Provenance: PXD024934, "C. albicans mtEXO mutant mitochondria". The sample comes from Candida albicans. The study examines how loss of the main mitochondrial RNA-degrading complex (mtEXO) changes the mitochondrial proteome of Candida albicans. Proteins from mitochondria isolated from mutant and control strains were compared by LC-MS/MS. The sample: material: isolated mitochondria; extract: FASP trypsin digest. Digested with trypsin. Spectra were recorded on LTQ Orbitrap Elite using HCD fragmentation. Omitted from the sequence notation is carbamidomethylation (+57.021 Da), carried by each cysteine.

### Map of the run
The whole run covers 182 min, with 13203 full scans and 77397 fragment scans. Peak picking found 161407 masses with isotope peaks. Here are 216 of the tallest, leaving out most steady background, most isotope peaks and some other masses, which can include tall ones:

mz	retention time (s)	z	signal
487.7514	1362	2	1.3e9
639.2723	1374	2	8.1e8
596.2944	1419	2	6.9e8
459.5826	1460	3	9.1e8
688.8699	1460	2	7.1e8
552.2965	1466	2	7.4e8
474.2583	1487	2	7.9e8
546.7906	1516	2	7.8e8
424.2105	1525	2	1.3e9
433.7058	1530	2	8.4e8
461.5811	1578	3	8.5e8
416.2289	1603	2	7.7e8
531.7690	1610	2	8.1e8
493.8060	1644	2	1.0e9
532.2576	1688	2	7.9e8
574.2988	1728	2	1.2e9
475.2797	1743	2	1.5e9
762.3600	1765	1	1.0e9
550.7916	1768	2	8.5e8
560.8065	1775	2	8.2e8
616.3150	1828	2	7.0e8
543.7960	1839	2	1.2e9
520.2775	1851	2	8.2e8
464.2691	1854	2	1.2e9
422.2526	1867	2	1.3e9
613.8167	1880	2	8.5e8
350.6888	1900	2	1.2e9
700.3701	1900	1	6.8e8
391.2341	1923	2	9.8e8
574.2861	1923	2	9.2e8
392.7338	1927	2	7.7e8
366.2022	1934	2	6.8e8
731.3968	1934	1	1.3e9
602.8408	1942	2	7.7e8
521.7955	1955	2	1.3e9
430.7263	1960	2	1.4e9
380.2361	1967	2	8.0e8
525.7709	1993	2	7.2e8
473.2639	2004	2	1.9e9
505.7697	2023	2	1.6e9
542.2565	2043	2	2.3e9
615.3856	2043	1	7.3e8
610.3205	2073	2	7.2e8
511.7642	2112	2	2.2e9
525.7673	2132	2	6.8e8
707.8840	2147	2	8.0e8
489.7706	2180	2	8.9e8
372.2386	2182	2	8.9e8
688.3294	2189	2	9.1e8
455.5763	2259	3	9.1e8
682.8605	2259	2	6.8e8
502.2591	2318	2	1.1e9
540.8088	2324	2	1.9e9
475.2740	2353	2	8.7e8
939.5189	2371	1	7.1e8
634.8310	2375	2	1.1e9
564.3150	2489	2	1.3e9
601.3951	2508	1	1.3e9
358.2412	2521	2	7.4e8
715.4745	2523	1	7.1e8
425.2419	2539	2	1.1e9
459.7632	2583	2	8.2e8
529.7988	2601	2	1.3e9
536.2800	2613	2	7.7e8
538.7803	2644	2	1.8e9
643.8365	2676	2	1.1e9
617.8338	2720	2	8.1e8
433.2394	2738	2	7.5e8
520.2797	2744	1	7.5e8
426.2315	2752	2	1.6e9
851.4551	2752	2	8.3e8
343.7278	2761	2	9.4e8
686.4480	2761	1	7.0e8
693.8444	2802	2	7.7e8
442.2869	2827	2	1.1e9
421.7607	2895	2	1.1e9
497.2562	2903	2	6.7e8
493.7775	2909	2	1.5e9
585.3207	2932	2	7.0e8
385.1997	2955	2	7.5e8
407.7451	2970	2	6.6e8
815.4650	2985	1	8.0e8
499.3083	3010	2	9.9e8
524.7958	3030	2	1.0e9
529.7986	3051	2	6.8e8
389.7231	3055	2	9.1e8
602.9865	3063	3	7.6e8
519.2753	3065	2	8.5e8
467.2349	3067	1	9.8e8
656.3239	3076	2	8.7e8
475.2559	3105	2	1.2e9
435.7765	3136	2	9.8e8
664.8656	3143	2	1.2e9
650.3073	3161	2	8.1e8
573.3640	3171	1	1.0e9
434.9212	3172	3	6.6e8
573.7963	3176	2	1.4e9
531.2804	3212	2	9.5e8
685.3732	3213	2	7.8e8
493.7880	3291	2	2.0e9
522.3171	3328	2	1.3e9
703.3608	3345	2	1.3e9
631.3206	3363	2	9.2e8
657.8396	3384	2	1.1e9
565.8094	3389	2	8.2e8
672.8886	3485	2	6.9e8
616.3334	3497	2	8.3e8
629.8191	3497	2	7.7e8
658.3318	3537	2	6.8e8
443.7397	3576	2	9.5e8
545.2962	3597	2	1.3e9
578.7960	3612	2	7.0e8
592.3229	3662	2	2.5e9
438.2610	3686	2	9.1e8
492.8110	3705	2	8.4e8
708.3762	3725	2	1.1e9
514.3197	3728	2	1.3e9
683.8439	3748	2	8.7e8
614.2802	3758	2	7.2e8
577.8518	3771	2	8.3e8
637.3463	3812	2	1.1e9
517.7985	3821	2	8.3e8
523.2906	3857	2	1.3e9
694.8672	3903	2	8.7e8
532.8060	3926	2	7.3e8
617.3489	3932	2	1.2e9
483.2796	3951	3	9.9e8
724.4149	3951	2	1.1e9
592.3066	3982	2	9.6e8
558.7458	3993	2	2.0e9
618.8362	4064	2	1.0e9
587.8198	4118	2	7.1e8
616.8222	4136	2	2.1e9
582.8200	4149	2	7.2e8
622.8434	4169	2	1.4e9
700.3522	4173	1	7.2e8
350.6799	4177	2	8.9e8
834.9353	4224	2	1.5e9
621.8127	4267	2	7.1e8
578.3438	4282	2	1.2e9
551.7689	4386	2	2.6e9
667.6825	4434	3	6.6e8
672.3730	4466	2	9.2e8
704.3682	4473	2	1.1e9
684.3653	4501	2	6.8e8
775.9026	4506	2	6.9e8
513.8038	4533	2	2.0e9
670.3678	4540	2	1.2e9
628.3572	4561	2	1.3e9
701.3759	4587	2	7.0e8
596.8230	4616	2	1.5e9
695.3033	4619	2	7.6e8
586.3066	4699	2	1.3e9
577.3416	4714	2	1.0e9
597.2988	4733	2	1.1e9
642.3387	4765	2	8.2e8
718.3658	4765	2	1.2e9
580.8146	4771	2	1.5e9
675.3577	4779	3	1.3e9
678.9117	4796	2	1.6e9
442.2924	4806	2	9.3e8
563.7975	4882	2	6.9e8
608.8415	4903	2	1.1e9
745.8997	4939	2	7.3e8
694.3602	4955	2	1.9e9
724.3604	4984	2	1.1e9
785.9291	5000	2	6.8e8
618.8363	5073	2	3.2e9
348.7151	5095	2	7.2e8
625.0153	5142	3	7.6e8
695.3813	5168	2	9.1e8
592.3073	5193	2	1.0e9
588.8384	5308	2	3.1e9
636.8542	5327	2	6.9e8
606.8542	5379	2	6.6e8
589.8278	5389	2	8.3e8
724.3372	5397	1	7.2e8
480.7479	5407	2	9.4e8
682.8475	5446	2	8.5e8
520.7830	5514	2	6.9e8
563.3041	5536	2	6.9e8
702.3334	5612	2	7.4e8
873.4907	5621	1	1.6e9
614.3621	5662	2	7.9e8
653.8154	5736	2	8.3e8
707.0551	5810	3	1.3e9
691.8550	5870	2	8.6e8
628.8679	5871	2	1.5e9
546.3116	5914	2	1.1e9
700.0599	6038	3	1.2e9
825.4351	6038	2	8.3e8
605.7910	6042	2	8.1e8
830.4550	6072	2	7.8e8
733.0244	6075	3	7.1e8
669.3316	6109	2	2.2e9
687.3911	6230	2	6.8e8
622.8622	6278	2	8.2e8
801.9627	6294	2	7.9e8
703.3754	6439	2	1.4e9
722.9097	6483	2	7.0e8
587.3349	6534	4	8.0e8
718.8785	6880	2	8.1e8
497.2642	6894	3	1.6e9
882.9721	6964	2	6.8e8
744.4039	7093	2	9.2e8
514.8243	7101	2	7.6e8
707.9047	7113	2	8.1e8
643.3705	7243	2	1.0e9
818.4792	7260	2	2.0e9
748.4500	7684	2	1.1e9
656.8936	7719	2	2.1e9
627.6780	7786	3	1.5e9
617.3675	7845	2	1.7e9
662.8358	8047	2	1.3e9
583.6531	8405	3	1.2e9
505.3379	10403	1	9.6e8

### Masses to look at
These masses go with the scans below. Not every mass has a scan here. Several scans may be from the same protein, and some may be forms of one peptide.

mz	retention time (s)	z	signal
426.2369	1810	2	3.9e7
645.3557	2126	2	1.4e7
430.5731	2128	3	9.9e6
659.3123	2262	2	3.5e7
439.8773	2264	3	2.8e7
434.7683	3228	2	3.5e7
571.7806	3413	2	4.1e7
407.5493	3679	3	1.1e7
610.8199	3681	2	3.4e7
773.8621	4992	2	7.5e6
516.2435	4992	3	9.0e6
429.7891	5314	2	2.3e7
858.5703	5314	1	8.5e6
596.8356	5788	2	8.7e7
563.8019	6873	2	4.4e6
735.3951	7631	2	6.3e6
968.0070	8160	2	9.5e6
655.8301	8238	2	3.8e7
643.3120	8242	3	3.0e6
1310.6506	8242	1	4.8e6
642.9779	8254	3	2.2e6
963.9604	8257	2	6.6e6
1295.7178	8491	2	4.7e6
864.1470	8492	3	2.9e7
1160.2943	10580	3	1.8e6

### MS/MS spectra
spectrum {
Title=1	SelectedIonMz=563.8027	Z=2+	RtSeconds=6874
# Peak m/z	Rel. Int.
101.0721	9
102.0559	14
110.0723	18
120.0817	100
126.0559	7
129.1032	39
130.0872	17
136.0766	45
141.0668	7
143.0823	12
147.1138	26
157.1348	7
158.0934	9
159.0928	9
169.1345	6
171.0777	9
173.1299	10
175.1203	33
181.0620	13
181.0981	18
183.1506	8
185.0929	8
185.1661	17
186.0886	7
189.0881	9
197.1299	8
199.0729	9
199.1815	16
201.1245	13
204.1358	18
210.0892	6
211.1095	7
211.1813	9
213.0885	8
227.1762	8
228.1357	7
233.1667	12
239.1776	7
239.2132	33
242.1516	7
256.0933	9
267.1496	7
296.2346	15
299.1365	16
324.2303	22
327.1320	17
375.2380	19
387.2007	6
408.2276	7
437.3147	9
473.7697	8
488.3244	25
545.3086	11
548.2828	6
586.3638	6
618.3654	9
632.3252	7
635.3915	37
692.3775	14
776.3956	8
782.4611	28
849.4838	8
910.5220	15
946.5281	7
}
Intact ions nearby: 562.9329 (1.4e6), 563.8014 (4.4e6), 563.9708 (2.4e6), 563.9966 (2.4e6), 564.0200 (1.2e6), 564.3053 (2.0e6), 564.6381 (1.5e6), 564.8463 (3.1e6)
Ions assigned:
mz,ion
102.0559,a1
120.0817,Imm-F
158.0934,y1-NH3
175.1203,y1
189.0881,a2
199.0729,b2-H2O
256.0933,b3-H2O
327.1320,b4-H2O
375.2380,y3
488.3244,y4
618.3654,y5-NH3
635.3915,y5
782.4611,y6
910.5220,y8
Shortlist:
  ESGAFFLSIR (99%)
Protein: AAA+ ATPase domain-containing protein (CAALFM_CR03640CA, Q5A026)

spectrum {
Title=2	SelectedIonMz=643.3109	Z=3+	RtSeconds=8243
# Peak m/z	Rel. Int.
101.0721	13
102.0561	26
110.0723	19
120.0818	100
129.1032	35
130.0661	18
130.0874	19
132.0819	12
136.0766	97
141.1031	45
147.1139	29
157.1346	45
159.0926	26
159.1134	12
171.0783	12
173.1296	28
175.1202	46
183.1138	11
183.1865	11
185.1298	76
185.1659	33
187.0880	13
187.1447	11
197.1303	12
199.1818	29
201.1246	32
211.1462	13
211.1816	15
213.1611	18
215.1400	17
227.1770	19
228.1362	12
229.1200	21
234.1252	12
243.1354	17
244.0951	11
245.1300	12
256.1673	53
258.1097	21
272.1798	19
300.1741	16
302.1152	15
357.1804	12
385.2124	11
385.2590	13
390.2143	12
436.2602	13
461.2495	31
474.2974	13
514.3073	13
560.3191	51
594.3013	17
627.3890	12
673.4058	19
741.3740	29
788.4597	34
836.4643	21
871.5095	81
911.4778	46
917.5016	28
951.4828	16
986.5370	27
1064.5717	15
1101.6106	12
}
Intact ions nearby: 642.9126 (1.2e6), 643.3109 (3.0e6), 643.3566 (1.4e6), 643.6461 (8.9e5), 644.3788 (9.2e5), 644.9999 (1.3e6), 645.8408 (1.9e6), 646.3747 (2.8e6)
Ions assigned:
mz,ion
102.0561,Imm-E
120.0818,Imm-F
136.0766,Imm-Y
175.1202,y1
201.1246,a2
229.1200,b2
390.2143,y3
461.2495,y4
560.3191,y5
673.4058,y6
836.4643,y7
Shortlist:
  LDENDFDLEYIVANTR picked at isotope +1 (90%)
Protein: AAA+ ATPase domain-containing protein (CAALFM_CR03640CA, Q5A026)

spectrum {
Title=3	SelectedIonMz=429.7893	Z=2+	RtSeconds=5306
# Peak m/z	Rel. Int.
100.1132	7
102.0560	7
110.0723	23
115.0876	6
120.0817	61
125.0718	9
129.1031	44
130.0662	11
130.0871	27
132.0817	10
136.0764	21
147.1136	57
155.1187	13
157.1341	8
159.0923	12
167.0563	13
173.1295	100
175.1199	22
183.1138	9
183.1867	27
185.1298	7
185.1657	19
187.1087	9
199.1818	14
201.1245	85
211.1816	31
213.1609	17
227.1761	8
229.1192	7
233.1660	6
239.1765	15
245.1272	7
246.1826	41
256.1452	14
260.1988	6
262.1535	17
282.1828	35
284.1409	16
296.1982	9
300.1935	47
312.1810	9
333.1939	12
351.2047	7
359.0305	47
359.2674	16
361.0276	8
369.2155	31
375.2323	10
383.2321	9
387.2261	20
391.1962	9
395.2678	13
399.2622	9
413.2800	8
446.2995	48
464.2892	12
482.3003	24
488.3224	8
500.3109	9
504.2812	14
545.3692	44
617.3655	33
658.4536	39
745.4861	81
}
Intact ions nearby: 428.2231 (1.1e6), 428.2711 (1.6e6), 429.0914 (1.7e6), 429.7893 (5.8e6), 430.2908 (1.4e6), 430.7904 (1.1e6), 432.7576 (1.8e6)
Ions assigned:
mz,ion
129.1031,y1-H2O
130.0871,y1-NH3
147.1136,y1
173.1295,a2
183.1138,b2-H2O
185.1657,int(IV-CO)
187.1087,int(VS)
201.1245,b2
213.1609,int(IV)
246.1826,y2
282.1828,int(SIV-H2O)
296.1982,b3-H2O
300.1935,int(SIV)
359.2674,y3
387.2261,int(SIVS)
395.2678,b4-H2O
399.2622,int(VSLV)
413.2800,b4
446.2995,y4
482.3003,b5-H2O
500.3109,b5
545.3692,y5
658.4536,y6
745.4861,y7
Shortlist:
  ISIVSLVK (99%)
Protein: Mitochondrial thiamine pyrophosphate carrier 1 (CAALFM_C700380WA, A0A1D8PQK1)

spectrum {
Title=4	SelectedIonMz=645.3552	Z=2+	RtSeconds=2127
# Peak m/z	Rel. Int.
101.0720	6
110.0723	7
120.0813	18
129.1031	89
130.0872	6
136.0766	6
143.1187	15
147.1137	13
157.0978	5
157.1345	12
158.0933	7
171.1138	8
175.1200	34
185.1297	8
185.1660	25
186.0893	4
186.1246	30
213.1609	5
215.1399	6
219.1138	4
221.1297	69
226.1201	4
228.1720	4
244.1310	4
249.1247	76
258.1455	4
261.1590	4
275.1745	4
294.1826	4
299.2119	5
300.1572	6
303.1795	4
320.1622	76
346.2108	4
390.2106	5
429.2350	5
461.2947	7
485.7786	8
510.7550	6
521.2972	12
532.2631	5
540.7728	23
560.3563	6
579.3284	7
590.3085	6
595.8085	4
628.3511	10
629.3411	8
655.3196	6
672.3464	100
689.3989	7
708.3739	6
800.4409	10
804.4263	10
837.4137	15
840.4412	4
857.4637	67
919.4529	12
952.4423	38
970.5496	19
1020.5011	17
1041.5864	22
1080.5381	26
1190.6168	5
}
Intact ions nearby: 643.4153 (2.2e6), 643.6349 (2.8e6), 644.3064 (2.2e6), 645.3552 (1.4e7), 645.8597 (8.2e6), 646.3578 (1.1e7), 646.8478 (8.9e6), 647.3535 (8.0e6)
Ions assigned:
mz,ion
101.0720,Imm-Q
120.0813,Imm-F
143.1187,int(IG-CO)
157.1345,int(AI-CO)
158.0933,y1-NH3
171.1138,int(IG)
175.1200,y1
185.1297,int(AI)
186.0893,int(NA)
186.1246,int(GK)
219.1138,int(FA)
221.1297,a2
249.1247,b2
299.2119,int(IGK)
303.1795,y2
320.1622,b3
390.2106,y3
429.2350,y8^2
485.7786,y9^2
521.2972,y10^2
655.3196,y6-NH3
672.3464,y6
800.4409,y7
840.4412,y8-NH3
857.4637,y8
970.5496,y9
1041.5864,y10
Shortlist:
  TFAIGKPNASQR (99%)
Protein: AAA+ ATPase domain-containing protein (CAALFM_CR03640CA, Q5A026)

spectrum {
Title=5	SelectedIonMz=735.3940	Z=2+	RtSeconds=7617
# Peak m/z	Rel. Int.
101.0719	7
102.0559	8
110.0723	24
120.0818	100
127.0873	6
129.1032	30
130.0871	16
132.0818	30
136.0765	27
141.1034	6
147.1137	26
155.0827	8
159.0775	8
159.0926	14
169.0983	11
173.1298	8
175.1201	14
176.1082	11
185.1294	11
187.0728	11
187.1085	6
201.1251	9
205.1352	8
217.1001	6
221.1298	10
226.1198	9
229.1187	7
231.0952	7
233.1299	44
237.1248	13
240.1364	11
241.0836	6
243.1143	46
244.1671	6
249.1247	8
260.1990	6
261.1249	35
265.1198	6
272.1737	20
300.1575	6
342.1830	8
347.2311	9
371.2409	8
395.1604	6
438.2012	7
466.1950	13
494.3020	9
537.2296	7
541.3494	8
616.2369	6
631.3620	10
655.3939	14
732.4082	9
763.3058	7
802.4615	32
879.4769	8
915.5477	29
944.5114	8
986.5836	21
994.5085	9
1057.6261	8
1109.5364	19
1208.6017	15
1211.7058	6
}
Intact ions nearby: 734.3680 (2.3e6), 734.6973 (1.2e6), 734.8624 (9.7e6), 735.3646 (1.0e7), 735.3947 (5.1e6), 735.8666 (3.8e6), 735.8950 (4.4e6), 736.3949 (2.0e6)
Ions assigned:
mz,ion
102.0559,a1
120.0818,Imm-F
175.1201,y1
226.1198,int(GPA)
240.1364,int(PAA)
241.0836,b2-H2O
272.1737,y2
371.2409,y3
395.1604,b4-H2O
466.1950,b5-H2O
537.2296,b6-H2O
541.3494,y5
655.3939,y6
802.4615,y7
915.5477,y8
986.5836,y9
1057.6261,y10
1211.7058,y12
Shortlist:
  EEGPAALFNGIVPR (99%)
Protein: Mitochondrial thiamine pyrophosphate carrier 1 (CAALFM_C700380WA, A0A1D8PQK1)

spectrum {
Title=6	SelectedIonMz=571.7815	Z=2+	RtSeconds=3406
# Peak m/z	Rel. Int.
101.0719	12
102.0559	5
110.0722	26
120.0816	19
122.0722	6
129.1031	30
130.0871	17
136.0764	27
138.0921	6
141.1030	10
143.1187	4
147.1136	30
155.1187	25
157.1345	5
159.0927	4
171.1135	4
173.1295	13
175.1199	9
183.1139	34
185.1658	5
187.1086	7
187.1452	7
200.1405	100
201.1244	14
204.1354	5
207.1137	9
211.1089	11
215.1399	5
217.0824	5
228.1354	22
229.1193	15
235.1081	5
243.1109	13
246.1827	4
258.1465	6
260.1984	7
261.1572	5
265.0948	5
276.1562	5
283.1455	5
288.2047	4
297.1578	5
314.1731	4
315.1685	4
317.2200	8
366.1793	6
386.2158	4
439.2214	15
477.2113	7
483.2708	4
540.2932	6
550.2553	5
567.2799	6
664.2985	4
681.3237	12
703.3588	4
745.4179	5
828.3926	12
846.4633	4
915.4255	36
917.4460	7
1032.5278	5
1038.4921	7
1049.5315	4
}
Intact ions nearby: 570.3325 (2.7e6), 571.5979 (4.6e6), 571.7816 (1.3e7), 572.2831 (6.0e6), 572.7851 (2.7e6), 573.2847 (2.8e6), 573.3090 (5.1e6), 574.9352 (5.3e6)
Ions assigned:
mz,ion
101.0719,Imm-Q
102.0559,Imm-E
120.0816,Imm-F
129.1031,y1-H2O
130.0871,y1-NH3
136.0764,Imm-Y
147.1136,y1
173.1295,int(LS-CO)
183.1139,int(LS-H2O)
200.1405,a2
201.1244,int(LS)
207.1137,int(SF-CO)
211.1089,b2-NH3
228.1354,b2
235.1081,int(SF)
243.1109,int(NQ)
258.1465,y2-H2O
276.1562,y2
297.1578,b3-H2O
315.1685,b3
439.2214,y3
477.2113,int(SFNQ)
550.2553,y4-NH3
567.2799,y4
664.2985,y5-NH3
681.3237,y5
828.3926,y6
915.4255,y7
Shortlist:
  NLSFNQYEK (99%)
Protein: AAA+ ATPase domain-containing protein (CAALFM_CR03640CA, Q5A026)

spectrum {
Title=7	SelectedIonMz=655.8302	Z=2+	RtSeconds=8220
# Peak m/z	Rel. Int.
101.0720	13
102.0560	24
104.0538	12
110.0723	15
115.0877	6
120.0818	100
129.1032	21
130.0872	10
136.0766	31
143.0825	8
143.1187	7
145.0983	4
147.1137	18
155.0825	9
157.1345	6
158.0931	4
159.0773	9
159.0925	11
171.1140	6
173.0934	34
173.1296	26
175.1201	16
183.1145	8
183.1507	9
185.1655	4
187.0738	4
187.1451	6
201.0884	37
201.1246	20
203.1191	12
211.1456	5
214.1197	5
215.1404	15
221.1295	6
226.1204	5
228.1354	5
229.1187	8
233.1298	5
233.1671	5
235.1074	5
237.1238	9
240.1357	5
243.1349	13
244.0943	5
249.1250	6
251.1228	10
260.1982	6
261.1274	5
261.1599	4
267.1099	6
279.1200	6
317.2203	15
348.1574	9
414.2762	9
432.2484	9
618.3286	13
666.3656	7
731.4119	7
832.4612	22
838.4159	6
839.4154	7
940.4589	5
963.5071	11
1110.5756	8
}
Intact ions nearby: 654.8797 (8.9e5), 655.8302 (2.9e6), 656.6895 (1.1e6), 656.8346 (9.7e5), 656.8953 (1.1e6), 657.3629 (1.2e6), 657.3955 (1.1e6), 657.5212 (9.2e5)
Ions assigned:
mz,ion
102.0560,Imm-E
104.0538,Imm-M
120.0818,Imm-F
129.1032,y1-H2O
130.0872,y1-NH3
143.1187,int(GL-CO)
147.1137,y1
159.0925,Imm-W
171.1140,int(GL)
173.0934,a2
187.1451,int(TL-CO)
201.0884,b2
215.1404,int(TL)
251.1228,int(FM-CO)
260.1982,y2
279.1200,int(FM)
317.2203,y3
348.1574,b3
432.2484,y4
618.3286,y5
731.4119,y6
832.4612,y7
963.5071,y8
1110.5756,y9
Shortlist:
  AEFMTLWDGLK (99%)
Protein: AAA+ ATPase domain-containing protein (CAALFM_CR03640CA, Q5A026)

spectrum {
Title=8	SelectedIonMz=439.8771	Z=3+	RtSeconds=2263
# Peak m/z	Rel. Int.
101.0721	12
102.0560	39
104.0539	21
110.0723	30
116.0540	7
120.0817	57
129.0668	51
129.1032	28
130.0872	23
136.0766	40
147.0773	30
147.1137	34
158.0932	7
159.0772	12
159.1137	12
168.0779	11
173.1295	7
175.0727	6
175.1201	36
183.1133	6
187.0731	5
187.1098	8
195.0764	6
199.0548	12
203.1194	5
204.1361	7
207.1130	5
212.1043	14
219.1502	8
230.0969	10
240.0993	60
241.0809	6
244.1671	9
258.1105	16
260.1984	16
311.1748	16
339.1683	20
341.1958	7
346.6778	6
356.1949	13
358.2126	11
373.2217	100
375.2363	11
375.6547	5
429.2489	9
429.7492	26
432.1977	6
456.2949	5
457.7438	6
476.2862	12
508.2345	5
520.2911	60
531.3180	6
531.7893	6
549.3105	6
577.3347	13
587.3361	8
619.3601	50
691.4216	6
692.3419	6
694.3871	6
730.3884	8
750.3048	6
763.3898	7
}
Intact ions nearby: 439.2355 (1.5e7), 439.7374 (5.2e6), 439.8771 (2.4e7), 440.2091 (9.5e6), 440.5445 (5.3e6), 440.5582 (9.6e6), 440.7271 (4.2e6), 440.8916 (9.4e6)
Ions assigned:
mz,ion
102.0560,Imm-E
104.0539,Imm-M
110.0723,Imm-H
129.1032,y1-H2O
130.0872,y1-NH3
147.0773,a2
147.1137,y1
175.0727,b2
260.1984,y2
457.7438,y8^2
549.3105,y5
Shortlist:
  SSNDHEVSAMLK (90%)
Protein: AAA+ ATPase domain-containing protein (CAALFM_CR03640CA, Q5A026)

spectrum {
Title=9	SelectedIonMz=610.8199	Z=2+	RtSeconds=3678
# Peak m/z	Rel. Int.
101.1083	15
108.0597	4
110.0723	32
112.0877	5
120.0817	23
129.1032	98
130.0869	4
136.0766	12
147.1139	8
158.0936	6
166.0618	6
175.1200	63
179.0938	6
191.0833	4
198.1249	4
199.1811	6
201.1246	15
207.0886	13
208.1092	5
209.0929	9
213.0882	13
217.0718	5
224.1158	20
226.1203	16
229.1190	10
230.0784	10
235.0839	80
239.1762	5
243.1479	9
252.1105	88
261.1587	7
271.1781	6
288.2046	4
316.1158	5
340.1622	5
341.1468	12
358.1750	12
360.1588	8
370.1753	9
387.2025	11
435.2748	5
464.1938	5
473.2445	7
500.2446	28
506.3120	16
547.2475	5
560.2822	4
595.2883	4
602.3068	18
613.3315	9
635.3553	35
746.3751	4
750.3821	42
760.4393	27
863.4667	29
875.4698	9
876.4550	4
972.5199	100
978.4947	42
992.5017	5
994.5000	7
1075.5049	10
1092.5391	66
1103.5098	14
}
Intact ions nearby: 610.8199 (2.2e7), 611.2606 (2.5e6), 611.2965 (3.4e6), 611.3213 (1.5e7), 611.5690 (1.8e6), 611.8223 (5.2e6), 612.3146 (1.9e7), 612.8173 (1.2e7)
Ions assigned:
mz,ion
101.1083,a1
112.0877,Imm-R-NH3
120.0817,Imm-F
158.0936,y1-NH3
175.1200,y1
226.1203,b2-NH3
243.1479,b2
271.1781,y2-NH3
288.2046,y2
316.1158,int(DEA)
340.1622,b3-H2O
341.1468,b3-NH3
358.1750,b3
435.2748,y3
506.3120,y4
602.3068,precursor-NH3^2
635.3553,y5
750.3821,y6
863.4667,y7
978.4947,y8
1075.5049,y9-NH3
1092.5391,y9
Shortlist:
  KNDIDEAFLR (99%)
Protein: AAA+ ATPase domain-containing protein (CAALFM_CR03640CA, Q5A026)

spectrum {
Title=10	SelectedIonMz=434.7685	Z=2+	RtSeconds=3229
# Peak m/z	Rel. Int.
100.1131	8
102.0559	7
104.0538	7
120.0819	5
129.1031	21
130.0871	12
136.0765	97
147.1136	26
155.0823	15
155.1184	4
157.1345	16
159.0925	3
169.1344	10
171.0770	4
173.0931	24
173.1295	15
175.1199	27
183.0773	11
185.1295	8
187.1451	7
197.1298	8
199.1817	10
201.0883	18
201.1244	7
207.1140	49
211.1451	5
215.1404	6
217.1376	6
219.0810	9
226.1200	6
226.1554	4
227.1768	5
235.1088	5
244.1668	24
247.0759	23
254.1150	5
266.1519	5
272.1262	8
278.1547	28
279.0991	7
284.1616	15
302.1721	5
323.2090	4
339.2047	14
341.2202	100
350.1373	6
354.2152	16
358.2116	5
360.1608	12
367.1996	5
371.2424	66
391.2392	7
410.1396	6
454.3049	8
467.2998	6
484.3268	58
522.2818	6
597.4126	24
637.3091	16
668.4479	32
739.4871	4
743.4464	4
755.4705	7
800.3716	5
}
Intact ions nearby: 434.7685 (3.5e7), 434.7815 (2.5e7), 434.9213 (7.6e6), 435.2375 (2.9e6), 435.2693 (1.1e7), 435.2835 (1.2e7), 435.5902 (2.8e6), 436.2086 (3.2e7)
Ions assigned:
mz,ion
102.0559,a1
173.0931,a2
175.1199,y1
183.0773,b2-H2O
201.0883,b2
254.1150,b3-H2O
272.1262,b3
354.2152,y3-NH3
367.1996,b4-H2O
371.2424,y3
467.2998,y4-NH3
484.3268,y4
597.4126,y5
668.4479,y6
739.4871,y7
Shortlist:
  EAAILPVR (99%)
Protein: AAA+ ATPase domain-containing protein (CAALFM_CR03640CA, Q5A026)

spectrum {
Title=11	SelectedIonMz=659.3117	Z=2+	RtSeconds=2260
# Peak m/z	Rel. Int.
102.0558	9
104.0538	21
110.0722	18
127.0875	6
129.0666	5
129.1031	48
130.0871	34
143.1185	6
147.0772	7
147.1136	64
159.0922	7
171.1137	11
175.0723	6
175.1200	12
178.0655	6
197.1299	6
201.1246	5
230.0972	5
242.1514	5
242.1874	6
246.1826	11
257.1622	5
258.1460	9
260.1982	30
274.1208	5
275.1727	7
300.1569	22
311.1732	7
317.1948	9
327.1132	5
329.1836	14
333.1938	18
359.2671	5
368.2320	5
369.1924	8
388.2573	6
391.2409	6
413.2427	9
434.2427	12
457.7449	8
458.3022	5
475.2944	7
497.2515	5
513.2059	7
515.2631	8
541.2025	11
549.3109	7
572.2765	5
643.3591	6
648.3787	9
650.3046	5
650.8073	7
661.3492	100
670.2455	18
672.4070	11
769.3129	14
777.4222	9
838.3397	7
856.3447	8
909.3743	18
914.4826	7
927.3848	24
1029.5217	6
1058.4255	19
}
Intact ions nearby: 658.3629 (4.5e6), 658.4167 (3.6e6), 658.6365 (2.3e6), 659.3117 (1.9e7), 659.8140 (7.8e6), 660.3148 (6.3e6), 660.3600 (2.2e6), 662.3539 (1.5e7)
The same neutral mass as scan 8, in a different charge state and at about the same time. Recurring here: scan 8's b2, y1, y2, y5 and y8^2.
Ions assigned:
mz,ion
102.0558,Imm-E
104.0538,Imm-M
110.0722,Imm-H
129.1031,y1-H2O
130.0871,y1-NH3
147.0772,a2
147.1136,y1
175.0723,b2
242.1874,y2-H2O
258.1460,int(VSA)
260.1982,y2
327.1132,b6-NH3^2
391.2409,y3
457.7449,y8^2
513.2059,a5
515.2631,y9^2
541.2025,b5
549.3109,y5
572.2765,y10^2
648.3787,y6
650.3046,precursor-H2O^2
650.8073,precursor-H2O^2 M+1
670.2455,b6
769.3129,b7
777.4222,y7
838.3397,b8-H2O
856.3447,b8
909.3743,b9-H2O
914.4826,y8
927.3848,b9
1058.4255,b10
Shortlist:
  SSNDHEVSAMLK (99%)
Protein: AAA+ ATPase domain-containing protein (CAALFM_CR03640CA, Q5A026)

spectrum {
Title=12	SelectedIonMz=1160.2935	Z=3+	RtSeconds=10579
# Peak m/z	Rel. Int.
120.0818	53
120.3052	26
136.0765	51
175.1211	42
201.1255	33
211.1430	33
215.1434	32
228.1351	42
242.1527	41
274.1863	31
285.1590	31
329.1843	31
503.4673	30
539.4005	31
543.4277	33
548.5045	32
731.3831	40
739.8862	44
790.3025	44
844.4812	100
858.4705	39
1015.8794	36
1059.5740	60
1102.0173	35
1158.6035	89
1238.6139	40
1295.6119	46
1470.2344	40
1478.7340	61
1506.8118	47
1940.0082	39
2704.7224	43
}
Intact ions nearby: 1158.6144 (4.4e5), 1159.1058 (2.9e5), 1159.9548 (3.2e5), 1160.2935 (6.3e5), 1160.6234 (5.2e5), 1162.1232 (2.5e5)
Ions assigned: no ion series assigned
Shortlist: unidentified

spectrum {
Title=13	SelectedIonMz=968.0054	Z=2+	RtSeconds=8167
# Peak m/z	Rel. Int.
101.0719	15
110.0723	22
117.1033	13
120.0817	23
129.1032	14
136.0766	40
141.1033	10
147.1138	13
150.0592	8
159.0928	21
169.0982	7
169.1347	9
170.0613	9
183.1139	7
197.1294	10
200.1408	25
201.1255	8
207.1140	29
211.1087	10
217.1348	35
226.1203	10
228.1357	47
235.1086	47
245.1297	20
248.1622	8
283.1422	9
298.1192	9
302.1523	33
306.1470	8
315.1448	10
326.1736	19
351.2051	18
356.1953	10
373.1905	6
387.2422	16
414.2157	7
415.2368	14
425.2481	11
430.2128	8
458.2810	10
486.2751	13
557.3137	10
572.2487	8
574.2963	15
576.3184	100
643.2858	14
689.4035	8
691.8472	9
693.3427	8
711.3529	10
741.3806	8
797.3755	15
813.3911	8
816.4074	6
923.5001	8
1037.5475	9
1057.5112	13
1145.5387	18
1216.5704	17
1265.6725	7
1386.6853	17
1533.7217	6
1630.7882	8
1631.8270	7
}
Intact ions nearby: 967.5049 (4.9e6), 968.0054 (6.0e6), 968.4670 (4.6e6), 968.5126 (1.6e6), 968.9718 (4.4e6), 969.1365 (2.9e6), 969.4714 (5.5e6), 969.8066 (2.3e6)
Ions assigned:
mz,ion
101.0719,Imm-Q
120.0817,Imm-F
129.1032,y1-H2O
147.1138,y1
159.0928,Imm-W
200.1408,a2
211.1087,b2-NH3
228.1357,b2
283.1422,int(PQG)
351.2051,y3
356.1953,int(QNL)
414.2157,b3
430.2128,int(PQGF)
486.2751,int(FIPQ)
576.3184,y5
689.4035,y6
923.5001,y8
1037.5475,y9
Shortlist:
  VQWQQNLNSFIPQGFK picked at isotope +1 (85%)
  VQWQQN(+0.98)LNSFIPQGFK (15%)
The extra dalton could be deamidation or an isotope peak.
Protein: Mitochondrial thiamine pyrophosphate carrier 1 (CAALFM_C700380WA, A0A1D8PQK1)

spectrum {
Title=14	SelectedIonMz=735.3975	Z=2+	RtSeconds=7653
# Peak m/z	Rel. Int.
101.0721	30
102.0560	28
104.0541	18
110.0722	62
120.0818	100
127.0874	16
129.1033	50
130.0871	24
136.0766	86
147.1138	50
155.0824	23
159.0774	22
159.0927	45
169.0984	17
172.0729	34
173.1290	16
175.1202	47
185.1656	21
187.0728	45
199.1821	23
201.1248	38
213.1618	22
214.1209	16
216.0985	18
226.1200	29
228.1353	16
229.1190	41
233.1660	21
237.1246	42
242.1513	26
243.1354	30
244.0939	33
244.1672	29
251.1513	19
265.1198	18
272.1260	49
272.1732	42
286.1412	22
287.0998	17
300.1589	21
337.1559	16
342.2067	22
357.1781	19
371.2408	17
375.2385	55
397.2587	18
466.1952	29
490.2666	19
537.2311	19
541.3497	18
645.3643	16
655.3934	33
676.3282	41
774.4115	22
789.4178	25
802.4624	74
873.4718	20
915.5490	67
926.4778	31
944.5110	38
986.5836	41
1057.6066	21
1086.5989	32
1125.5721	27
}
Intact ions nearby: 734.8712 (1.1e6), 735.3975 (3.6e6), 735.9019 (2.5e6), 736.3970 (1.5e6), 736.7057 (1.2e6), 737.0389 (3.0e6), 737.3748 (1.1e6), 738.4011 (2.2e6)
The same precursor as scan 5. The peaks in common include that scan's y1, y2, y3, y5, y6, y7, y8 and y9.
Ions assigned:
mz,ion
102.0560,a1
120.0818,Imm-F
175.1202,y1
226.1200,int(GPA)
272.1732,y2
371.2408,y3
466.1952,b5-H2O
537.2311,b6-H2O
541.3497,y5
655.3934,y6
802.4624,y7
915.5490,y8
986.5836,y9
Shortlist:
  EEGPAALFNGIVPR (99%)
Protein: Mitochondrial thiamine pyrophosphate carrier 1 (CAALFM_C700380WA, A0A1D8PQK1)

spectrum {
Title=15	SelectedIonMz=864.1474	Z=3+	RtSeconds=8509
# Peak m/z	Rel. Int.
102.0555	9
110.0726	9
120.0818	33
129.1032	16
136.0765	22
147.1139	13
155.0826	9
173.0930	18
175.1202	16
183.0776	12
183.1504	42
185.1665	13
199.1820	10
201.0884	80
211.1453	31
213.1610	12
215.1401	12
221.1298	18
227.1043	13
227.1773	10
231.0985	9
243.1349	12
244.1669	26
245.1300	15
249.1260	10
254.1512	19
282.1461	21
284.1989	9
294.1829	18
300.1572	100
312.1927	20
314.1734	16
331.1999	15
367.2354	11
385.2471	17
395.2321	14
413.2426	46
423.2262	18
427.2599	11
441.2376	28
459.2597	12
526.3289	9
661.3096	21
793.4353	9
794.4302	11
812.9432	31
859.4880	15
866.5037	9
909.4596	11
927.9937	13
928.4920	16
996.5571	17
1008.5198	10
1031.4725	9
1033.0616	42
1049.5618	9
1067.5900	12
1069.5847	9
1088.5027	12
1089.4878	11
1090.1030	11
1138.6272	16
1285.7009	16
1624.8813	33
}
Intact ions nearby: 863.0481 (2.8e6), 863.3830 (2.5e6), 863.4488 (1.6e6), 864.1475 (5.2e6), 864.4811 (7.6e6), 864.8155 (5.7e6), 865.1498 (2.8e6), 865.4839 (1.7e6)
Ions assigned:
mz,ion
102.0555,a1
110.0726,Imm-H
120.0818,Imm-F
129.1032,y1-H2O
147.1139,y1
173.0930,a2
183.0776,b2-H2O
183.1504,int(LP-CO)
185.1665,int(VI-CO)
199.1820,int(IL-CO)
201.0884,b2
211.1453,int(LP)
213.1610,int(VI)
215.1401,int(LT)
221.1298,y4-H2O^2
227.1043,int(EP)
227.1773,int(IL)
231.0985,int(TE)
243.1349,int(EL)
244.1669,y2
282.1461,b3-H2O
284.1989,int(AVI)
294.1829,int(PLT-H2O)
300.1572,b3
312.1927,int(PLT)
314.1734,y3-NH3
331.1999,y3
385.2471,a4
395.2321,b4-H2O
413.2426,b4
441.2376,int(PLTE)
459.2597,y4
526.3289,b5
812.9432,y15^2
859.4880,y8
927.9937,y17^2
928.4920,y17^2 M+1
996.5571,y9
1033.0616,y19^2
1067.5900,y10
1138.6272,y11
1285.7009,y12
1624.8813,y15
Shortlist:
  EAVILPLTEPELFAAHSSLIQSPK (99%)
Protein: AAA+ ATPase domain-containing protein (CAALFM_CR03640CA, Q5A026)

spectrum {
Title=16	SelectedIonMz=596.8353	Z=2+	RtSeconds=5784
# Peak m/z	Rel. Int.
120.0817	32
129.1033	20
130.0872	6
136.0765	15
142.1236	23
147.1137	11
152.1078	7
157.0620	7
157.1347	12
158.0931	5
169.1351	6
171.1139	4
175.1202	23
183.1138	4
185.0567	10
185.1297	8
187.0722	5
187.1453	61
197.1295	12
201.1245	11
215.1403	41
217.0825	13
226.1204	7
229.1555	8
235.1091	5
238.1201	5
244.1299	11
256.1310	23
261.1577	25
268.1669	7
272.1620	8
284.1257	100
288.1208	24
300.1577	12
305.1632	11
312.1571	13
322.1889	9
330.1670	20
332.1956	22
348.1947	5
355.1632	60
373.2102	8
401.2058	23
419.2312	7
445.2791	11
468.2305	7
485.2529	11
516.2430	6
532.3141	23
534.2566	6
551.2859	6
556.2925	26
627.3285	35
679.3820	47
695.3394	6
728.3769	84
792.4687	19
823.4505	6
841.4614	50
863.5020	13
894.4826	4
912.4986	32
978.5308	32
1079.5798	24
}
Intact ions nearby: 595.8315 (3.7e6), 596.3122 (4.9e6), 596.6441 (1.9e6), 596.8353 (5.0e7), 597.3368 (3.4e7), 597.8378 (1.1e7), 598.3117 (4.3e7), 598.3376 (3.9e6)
Ions assigned:
mz,ion
120.0817,Imm-F
129.1033,y1-H2O
130.0872,y1-NH3
147.1137,y1
187.1453,a2
197.1295,b2-H2O
215.1403,b2
244.1299,y2-NH3
261.1577,y2
272.1620,int(SLA)
288.1208,int(TDA)
300.1577,int(DAI)
312.1571,b3-H2O
330.1670,b3
332.1956,y3
348.1947,int(IFS)
373.2102,a4
401.2058,b4
419.2312,int(AIFS)
445.2791,y4
532.3141,y5
679.3820,y6
792.4687,y7
863.5020,y8
978.5308,y9
1079.5798,y10
Shortlist:
  ITDAIFSLANK (99%)
Protein: AAA+ ATPase domain-containing protein (CAALFM_CR03640CA, Q5A026)

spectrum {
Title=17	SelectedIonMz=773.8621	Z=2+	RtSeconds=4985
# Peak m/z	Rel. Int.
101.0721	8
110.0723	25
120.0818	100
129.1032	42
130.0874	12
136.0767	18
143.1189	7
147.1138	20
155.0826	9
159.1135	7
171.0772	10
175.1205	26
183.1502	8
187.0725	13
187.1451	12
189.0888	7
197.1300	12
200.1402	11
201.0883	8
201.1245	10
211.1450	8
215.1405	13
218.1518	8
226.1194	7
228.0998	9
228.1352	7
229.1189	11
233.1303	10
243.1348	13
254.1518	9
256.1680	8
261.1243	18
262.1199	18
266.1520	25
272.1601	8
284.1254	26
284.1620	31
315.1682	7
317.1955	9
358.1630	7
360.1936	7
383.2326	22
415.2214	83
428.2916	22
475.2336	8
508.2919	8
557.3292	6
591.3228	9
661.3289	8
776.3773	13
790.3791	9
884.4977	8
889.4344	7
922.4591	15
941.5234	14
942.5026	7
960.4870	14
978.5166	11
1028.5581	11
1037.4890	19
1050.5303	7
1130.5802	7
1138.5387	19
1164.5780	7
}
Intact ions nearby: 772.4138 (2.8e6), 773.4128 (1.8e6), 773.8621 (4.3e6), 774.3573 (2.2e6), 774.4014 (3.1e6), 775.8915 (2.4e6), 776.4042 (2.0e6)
Ions assigned:
mz,ion
110.0723,Imm-H
120.0818,Imm-F
136.0767,Imm-Y
175.1205,y1
262.1199,b3
508.2919,y4
922.4591,y8
1037.4890,y9
1138.5387,y10
Shortlist:
  GGFFTN(+0.98)GGYHGIYR (90%)
Protein: Mitochondrial thiamine pyrophosphate carrier 1 (CAALFM_C700380WA, A0A1D8PQK1)

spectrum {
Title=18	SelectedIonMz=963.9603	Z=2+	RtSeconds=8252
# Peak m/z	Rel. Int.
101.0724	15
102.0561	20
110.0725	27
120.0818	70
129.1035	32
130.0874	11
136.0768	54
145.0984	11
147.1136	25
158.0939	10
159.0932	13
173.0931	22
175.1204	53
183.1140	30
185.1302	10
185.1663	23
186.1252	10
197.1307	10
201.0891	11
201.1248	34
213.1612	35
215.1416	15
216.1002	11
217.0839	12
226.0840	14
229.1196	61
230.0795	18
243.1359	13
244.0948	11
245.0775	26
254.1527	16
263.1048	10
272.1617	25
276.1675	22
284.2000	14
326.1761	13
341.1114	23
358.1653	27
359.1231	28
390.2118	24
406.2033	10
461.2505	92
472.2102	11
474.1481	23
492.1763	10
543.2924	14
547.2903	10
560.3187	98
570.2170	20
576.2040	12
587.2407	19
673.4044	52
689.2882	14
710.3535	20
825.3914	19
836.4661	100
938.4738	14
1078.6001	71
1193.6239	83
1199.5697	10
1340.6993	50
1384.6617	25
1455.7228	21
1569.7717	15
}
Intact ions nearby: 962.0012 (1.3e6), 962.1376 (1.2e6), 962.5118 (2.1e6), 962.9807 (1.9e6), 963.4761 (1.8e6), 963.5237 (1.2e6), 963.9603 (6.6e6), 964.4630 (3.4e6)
Ions assigned:
mz,ion
102.0561,Imm-E
120.0818,Imm-F
136.0768,Imm-Y
158.0939,y1-NH3
175.1204,y1
185.1663,int(IV-CO)
201.1248,a2
213.1612,int(IV)
215.1416,int(LE-CO)
216.1002,int(NT)
217.0839,int(DE-CO)
226.0840,int(EN-H2O)
229.1196,b2
230.0795,int(ND)
243.1359,int(LE)
244.0948,int(EN)
245.0775,int(DE)
263.1048,int(DF)
276.1675,y2
284.2000,int(IVA)
341.1114,int(DEN-H2O)
358.1653,b3
359.1231,int(DEN)
390.2118,y3
406.2033,int(LEY)
461.2505,y4
472.2102,b4
474.1481,int(DEND)
492.1763,int(NDFD)
543.2924,y5-NH3
560.3187,y5
570.2170,b5-NH3
587.2407,b5
673.4044,y6
836.4661,y7
1078.6001,y9
1193.6239,y10
1340.6993,y11
1455.7228,y12
1569.7717,y13
Shortlist:
  LDENDFDLEYIVANTR (99%)
Protein: AAA+ ATPase domain-containing protein (CAALFM_CR03640CA, Q5A026)

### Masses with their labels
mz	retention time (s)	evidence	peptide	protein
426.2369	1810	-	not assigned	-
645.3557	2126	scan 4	TFAIGKPNASQR	AAA+ ATPase domain-containing protein (Q5A026)
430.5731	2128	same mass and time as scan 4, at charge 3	TFAIGKPNASQR	AAA+ ATPase domain-containing protein (Q5A026)
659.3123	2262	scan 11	SSNDHEVSAMLK	AAA+ ATPase domain-containing protein (Q5A026)
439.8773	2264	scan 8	SSNDHEVSAMLK	AAA+ ATPase domain-containing protein (Q5A026)
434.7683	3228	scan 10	EAAILPVR	AAA+ ATPase domain-containing protein (Q5A026)
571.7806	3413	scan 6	NLSFNQYEK	AAA+ ATPase domain-containing protein (Q5A026)
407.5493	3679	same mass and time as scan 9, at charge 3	KNDIDEAFLR	AAA+ ATPase domain-containing protein (Q5A026)
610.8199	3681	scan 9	KNDIDEAFLR	AAA+ ATPase domain-containing protein (Q5A026)
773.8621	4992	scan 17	GGFFTN(+0.98)GGYHGIYR	Mitochondrial thiamine pyrophosphate carrier 1 (A0A1D8PQK1)
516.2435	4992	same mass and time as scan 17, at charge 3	GGFFTN(+0.98)GGYHGIYR	Mitochondrial thiamine pyrophosphate carrier 1 (A0A1D8PQK1)
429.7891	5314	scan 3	ISIVSLVK	Mitochondrial thiamine pyrophosphate carrier 1 (A0A1D8PQK1)
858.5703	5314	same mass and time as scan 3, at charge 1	ISIVSLVK	Mitochondrial thiamine pyrophosphate carrier 1 (A0A1D8PQK1)
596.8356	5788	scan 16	ITDAIFSLANK	AAA+ ATPase domain-containing protein (Q5A026)
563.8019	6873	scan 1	ESGAFFLSIR	AAA+ ATPase domain-containing protein (Q5A026)
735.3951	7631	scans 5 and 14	EEGPAALFNGIVPR	Mitochondrial thiamine pyrophosphate carrier 1 (A0A1D8PQK1)
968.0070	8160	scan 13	VQWQQNLNSFIPQGFK picked at isotope +1	Mitochondrial thiamine pyrophosphate carrier 1 (A0A1D8PQK1)
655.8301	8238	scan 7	AEFMTLWDGLK	AAA+ ATPase domain-containing protein (Q5A026)
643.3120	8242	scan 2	LDENDFDLEYIVANTR picked at isotope +1	AAA+ ATPase domain-containing protein (Q5A026)
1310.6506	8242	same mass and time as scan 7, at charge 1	AEFMTLWDGLK	AAA+ ATPase domain-containing protein (Q5A026)
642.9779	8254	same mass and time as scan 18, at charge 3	LDENDFDLEYIVANTR	AAA+ ATPase domain-containing protein (Q5A026)
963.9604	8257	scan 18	LDENDFDLEYIVANTR	AAA+ ATPase domain-containing protein (Q5A026)
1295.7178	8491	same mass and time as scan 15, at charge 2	EAVILPLTEPELFAAHSSLIQSPK	AAA+ ATPase domain-containing protein (Q5A026)
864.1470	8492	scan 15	EAVILPLTEPELFAAHSSLIQSPK	AAA+ ATPase domain-containing protein (Q5A026)
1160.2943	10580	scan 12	not assigned	-

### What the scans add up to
- Scans 1, 2, 4, 6, 7, 8, 9, 10, 11, 15, 16 and 18: 10 peptides of AAA+ ATPase domain-containing protein (CAALFM_CR03640CA, Q5A026). These scans cover residues 73-81, 112-135, 157-166, 181-191, 210-232, 246-255, 260-271, 284-299 and 312-319 of its 369 residues.
- Scans 3, 5, 13, 14 and 17: 4 peptides of Mitochondrial thiamine pyrophosphate carrier 1 (CAALFM_C700380WA, A0A1D8PQK1). These scans cover residues 38-51, 171-186, 219-226 and 231-244 of its 272 residues.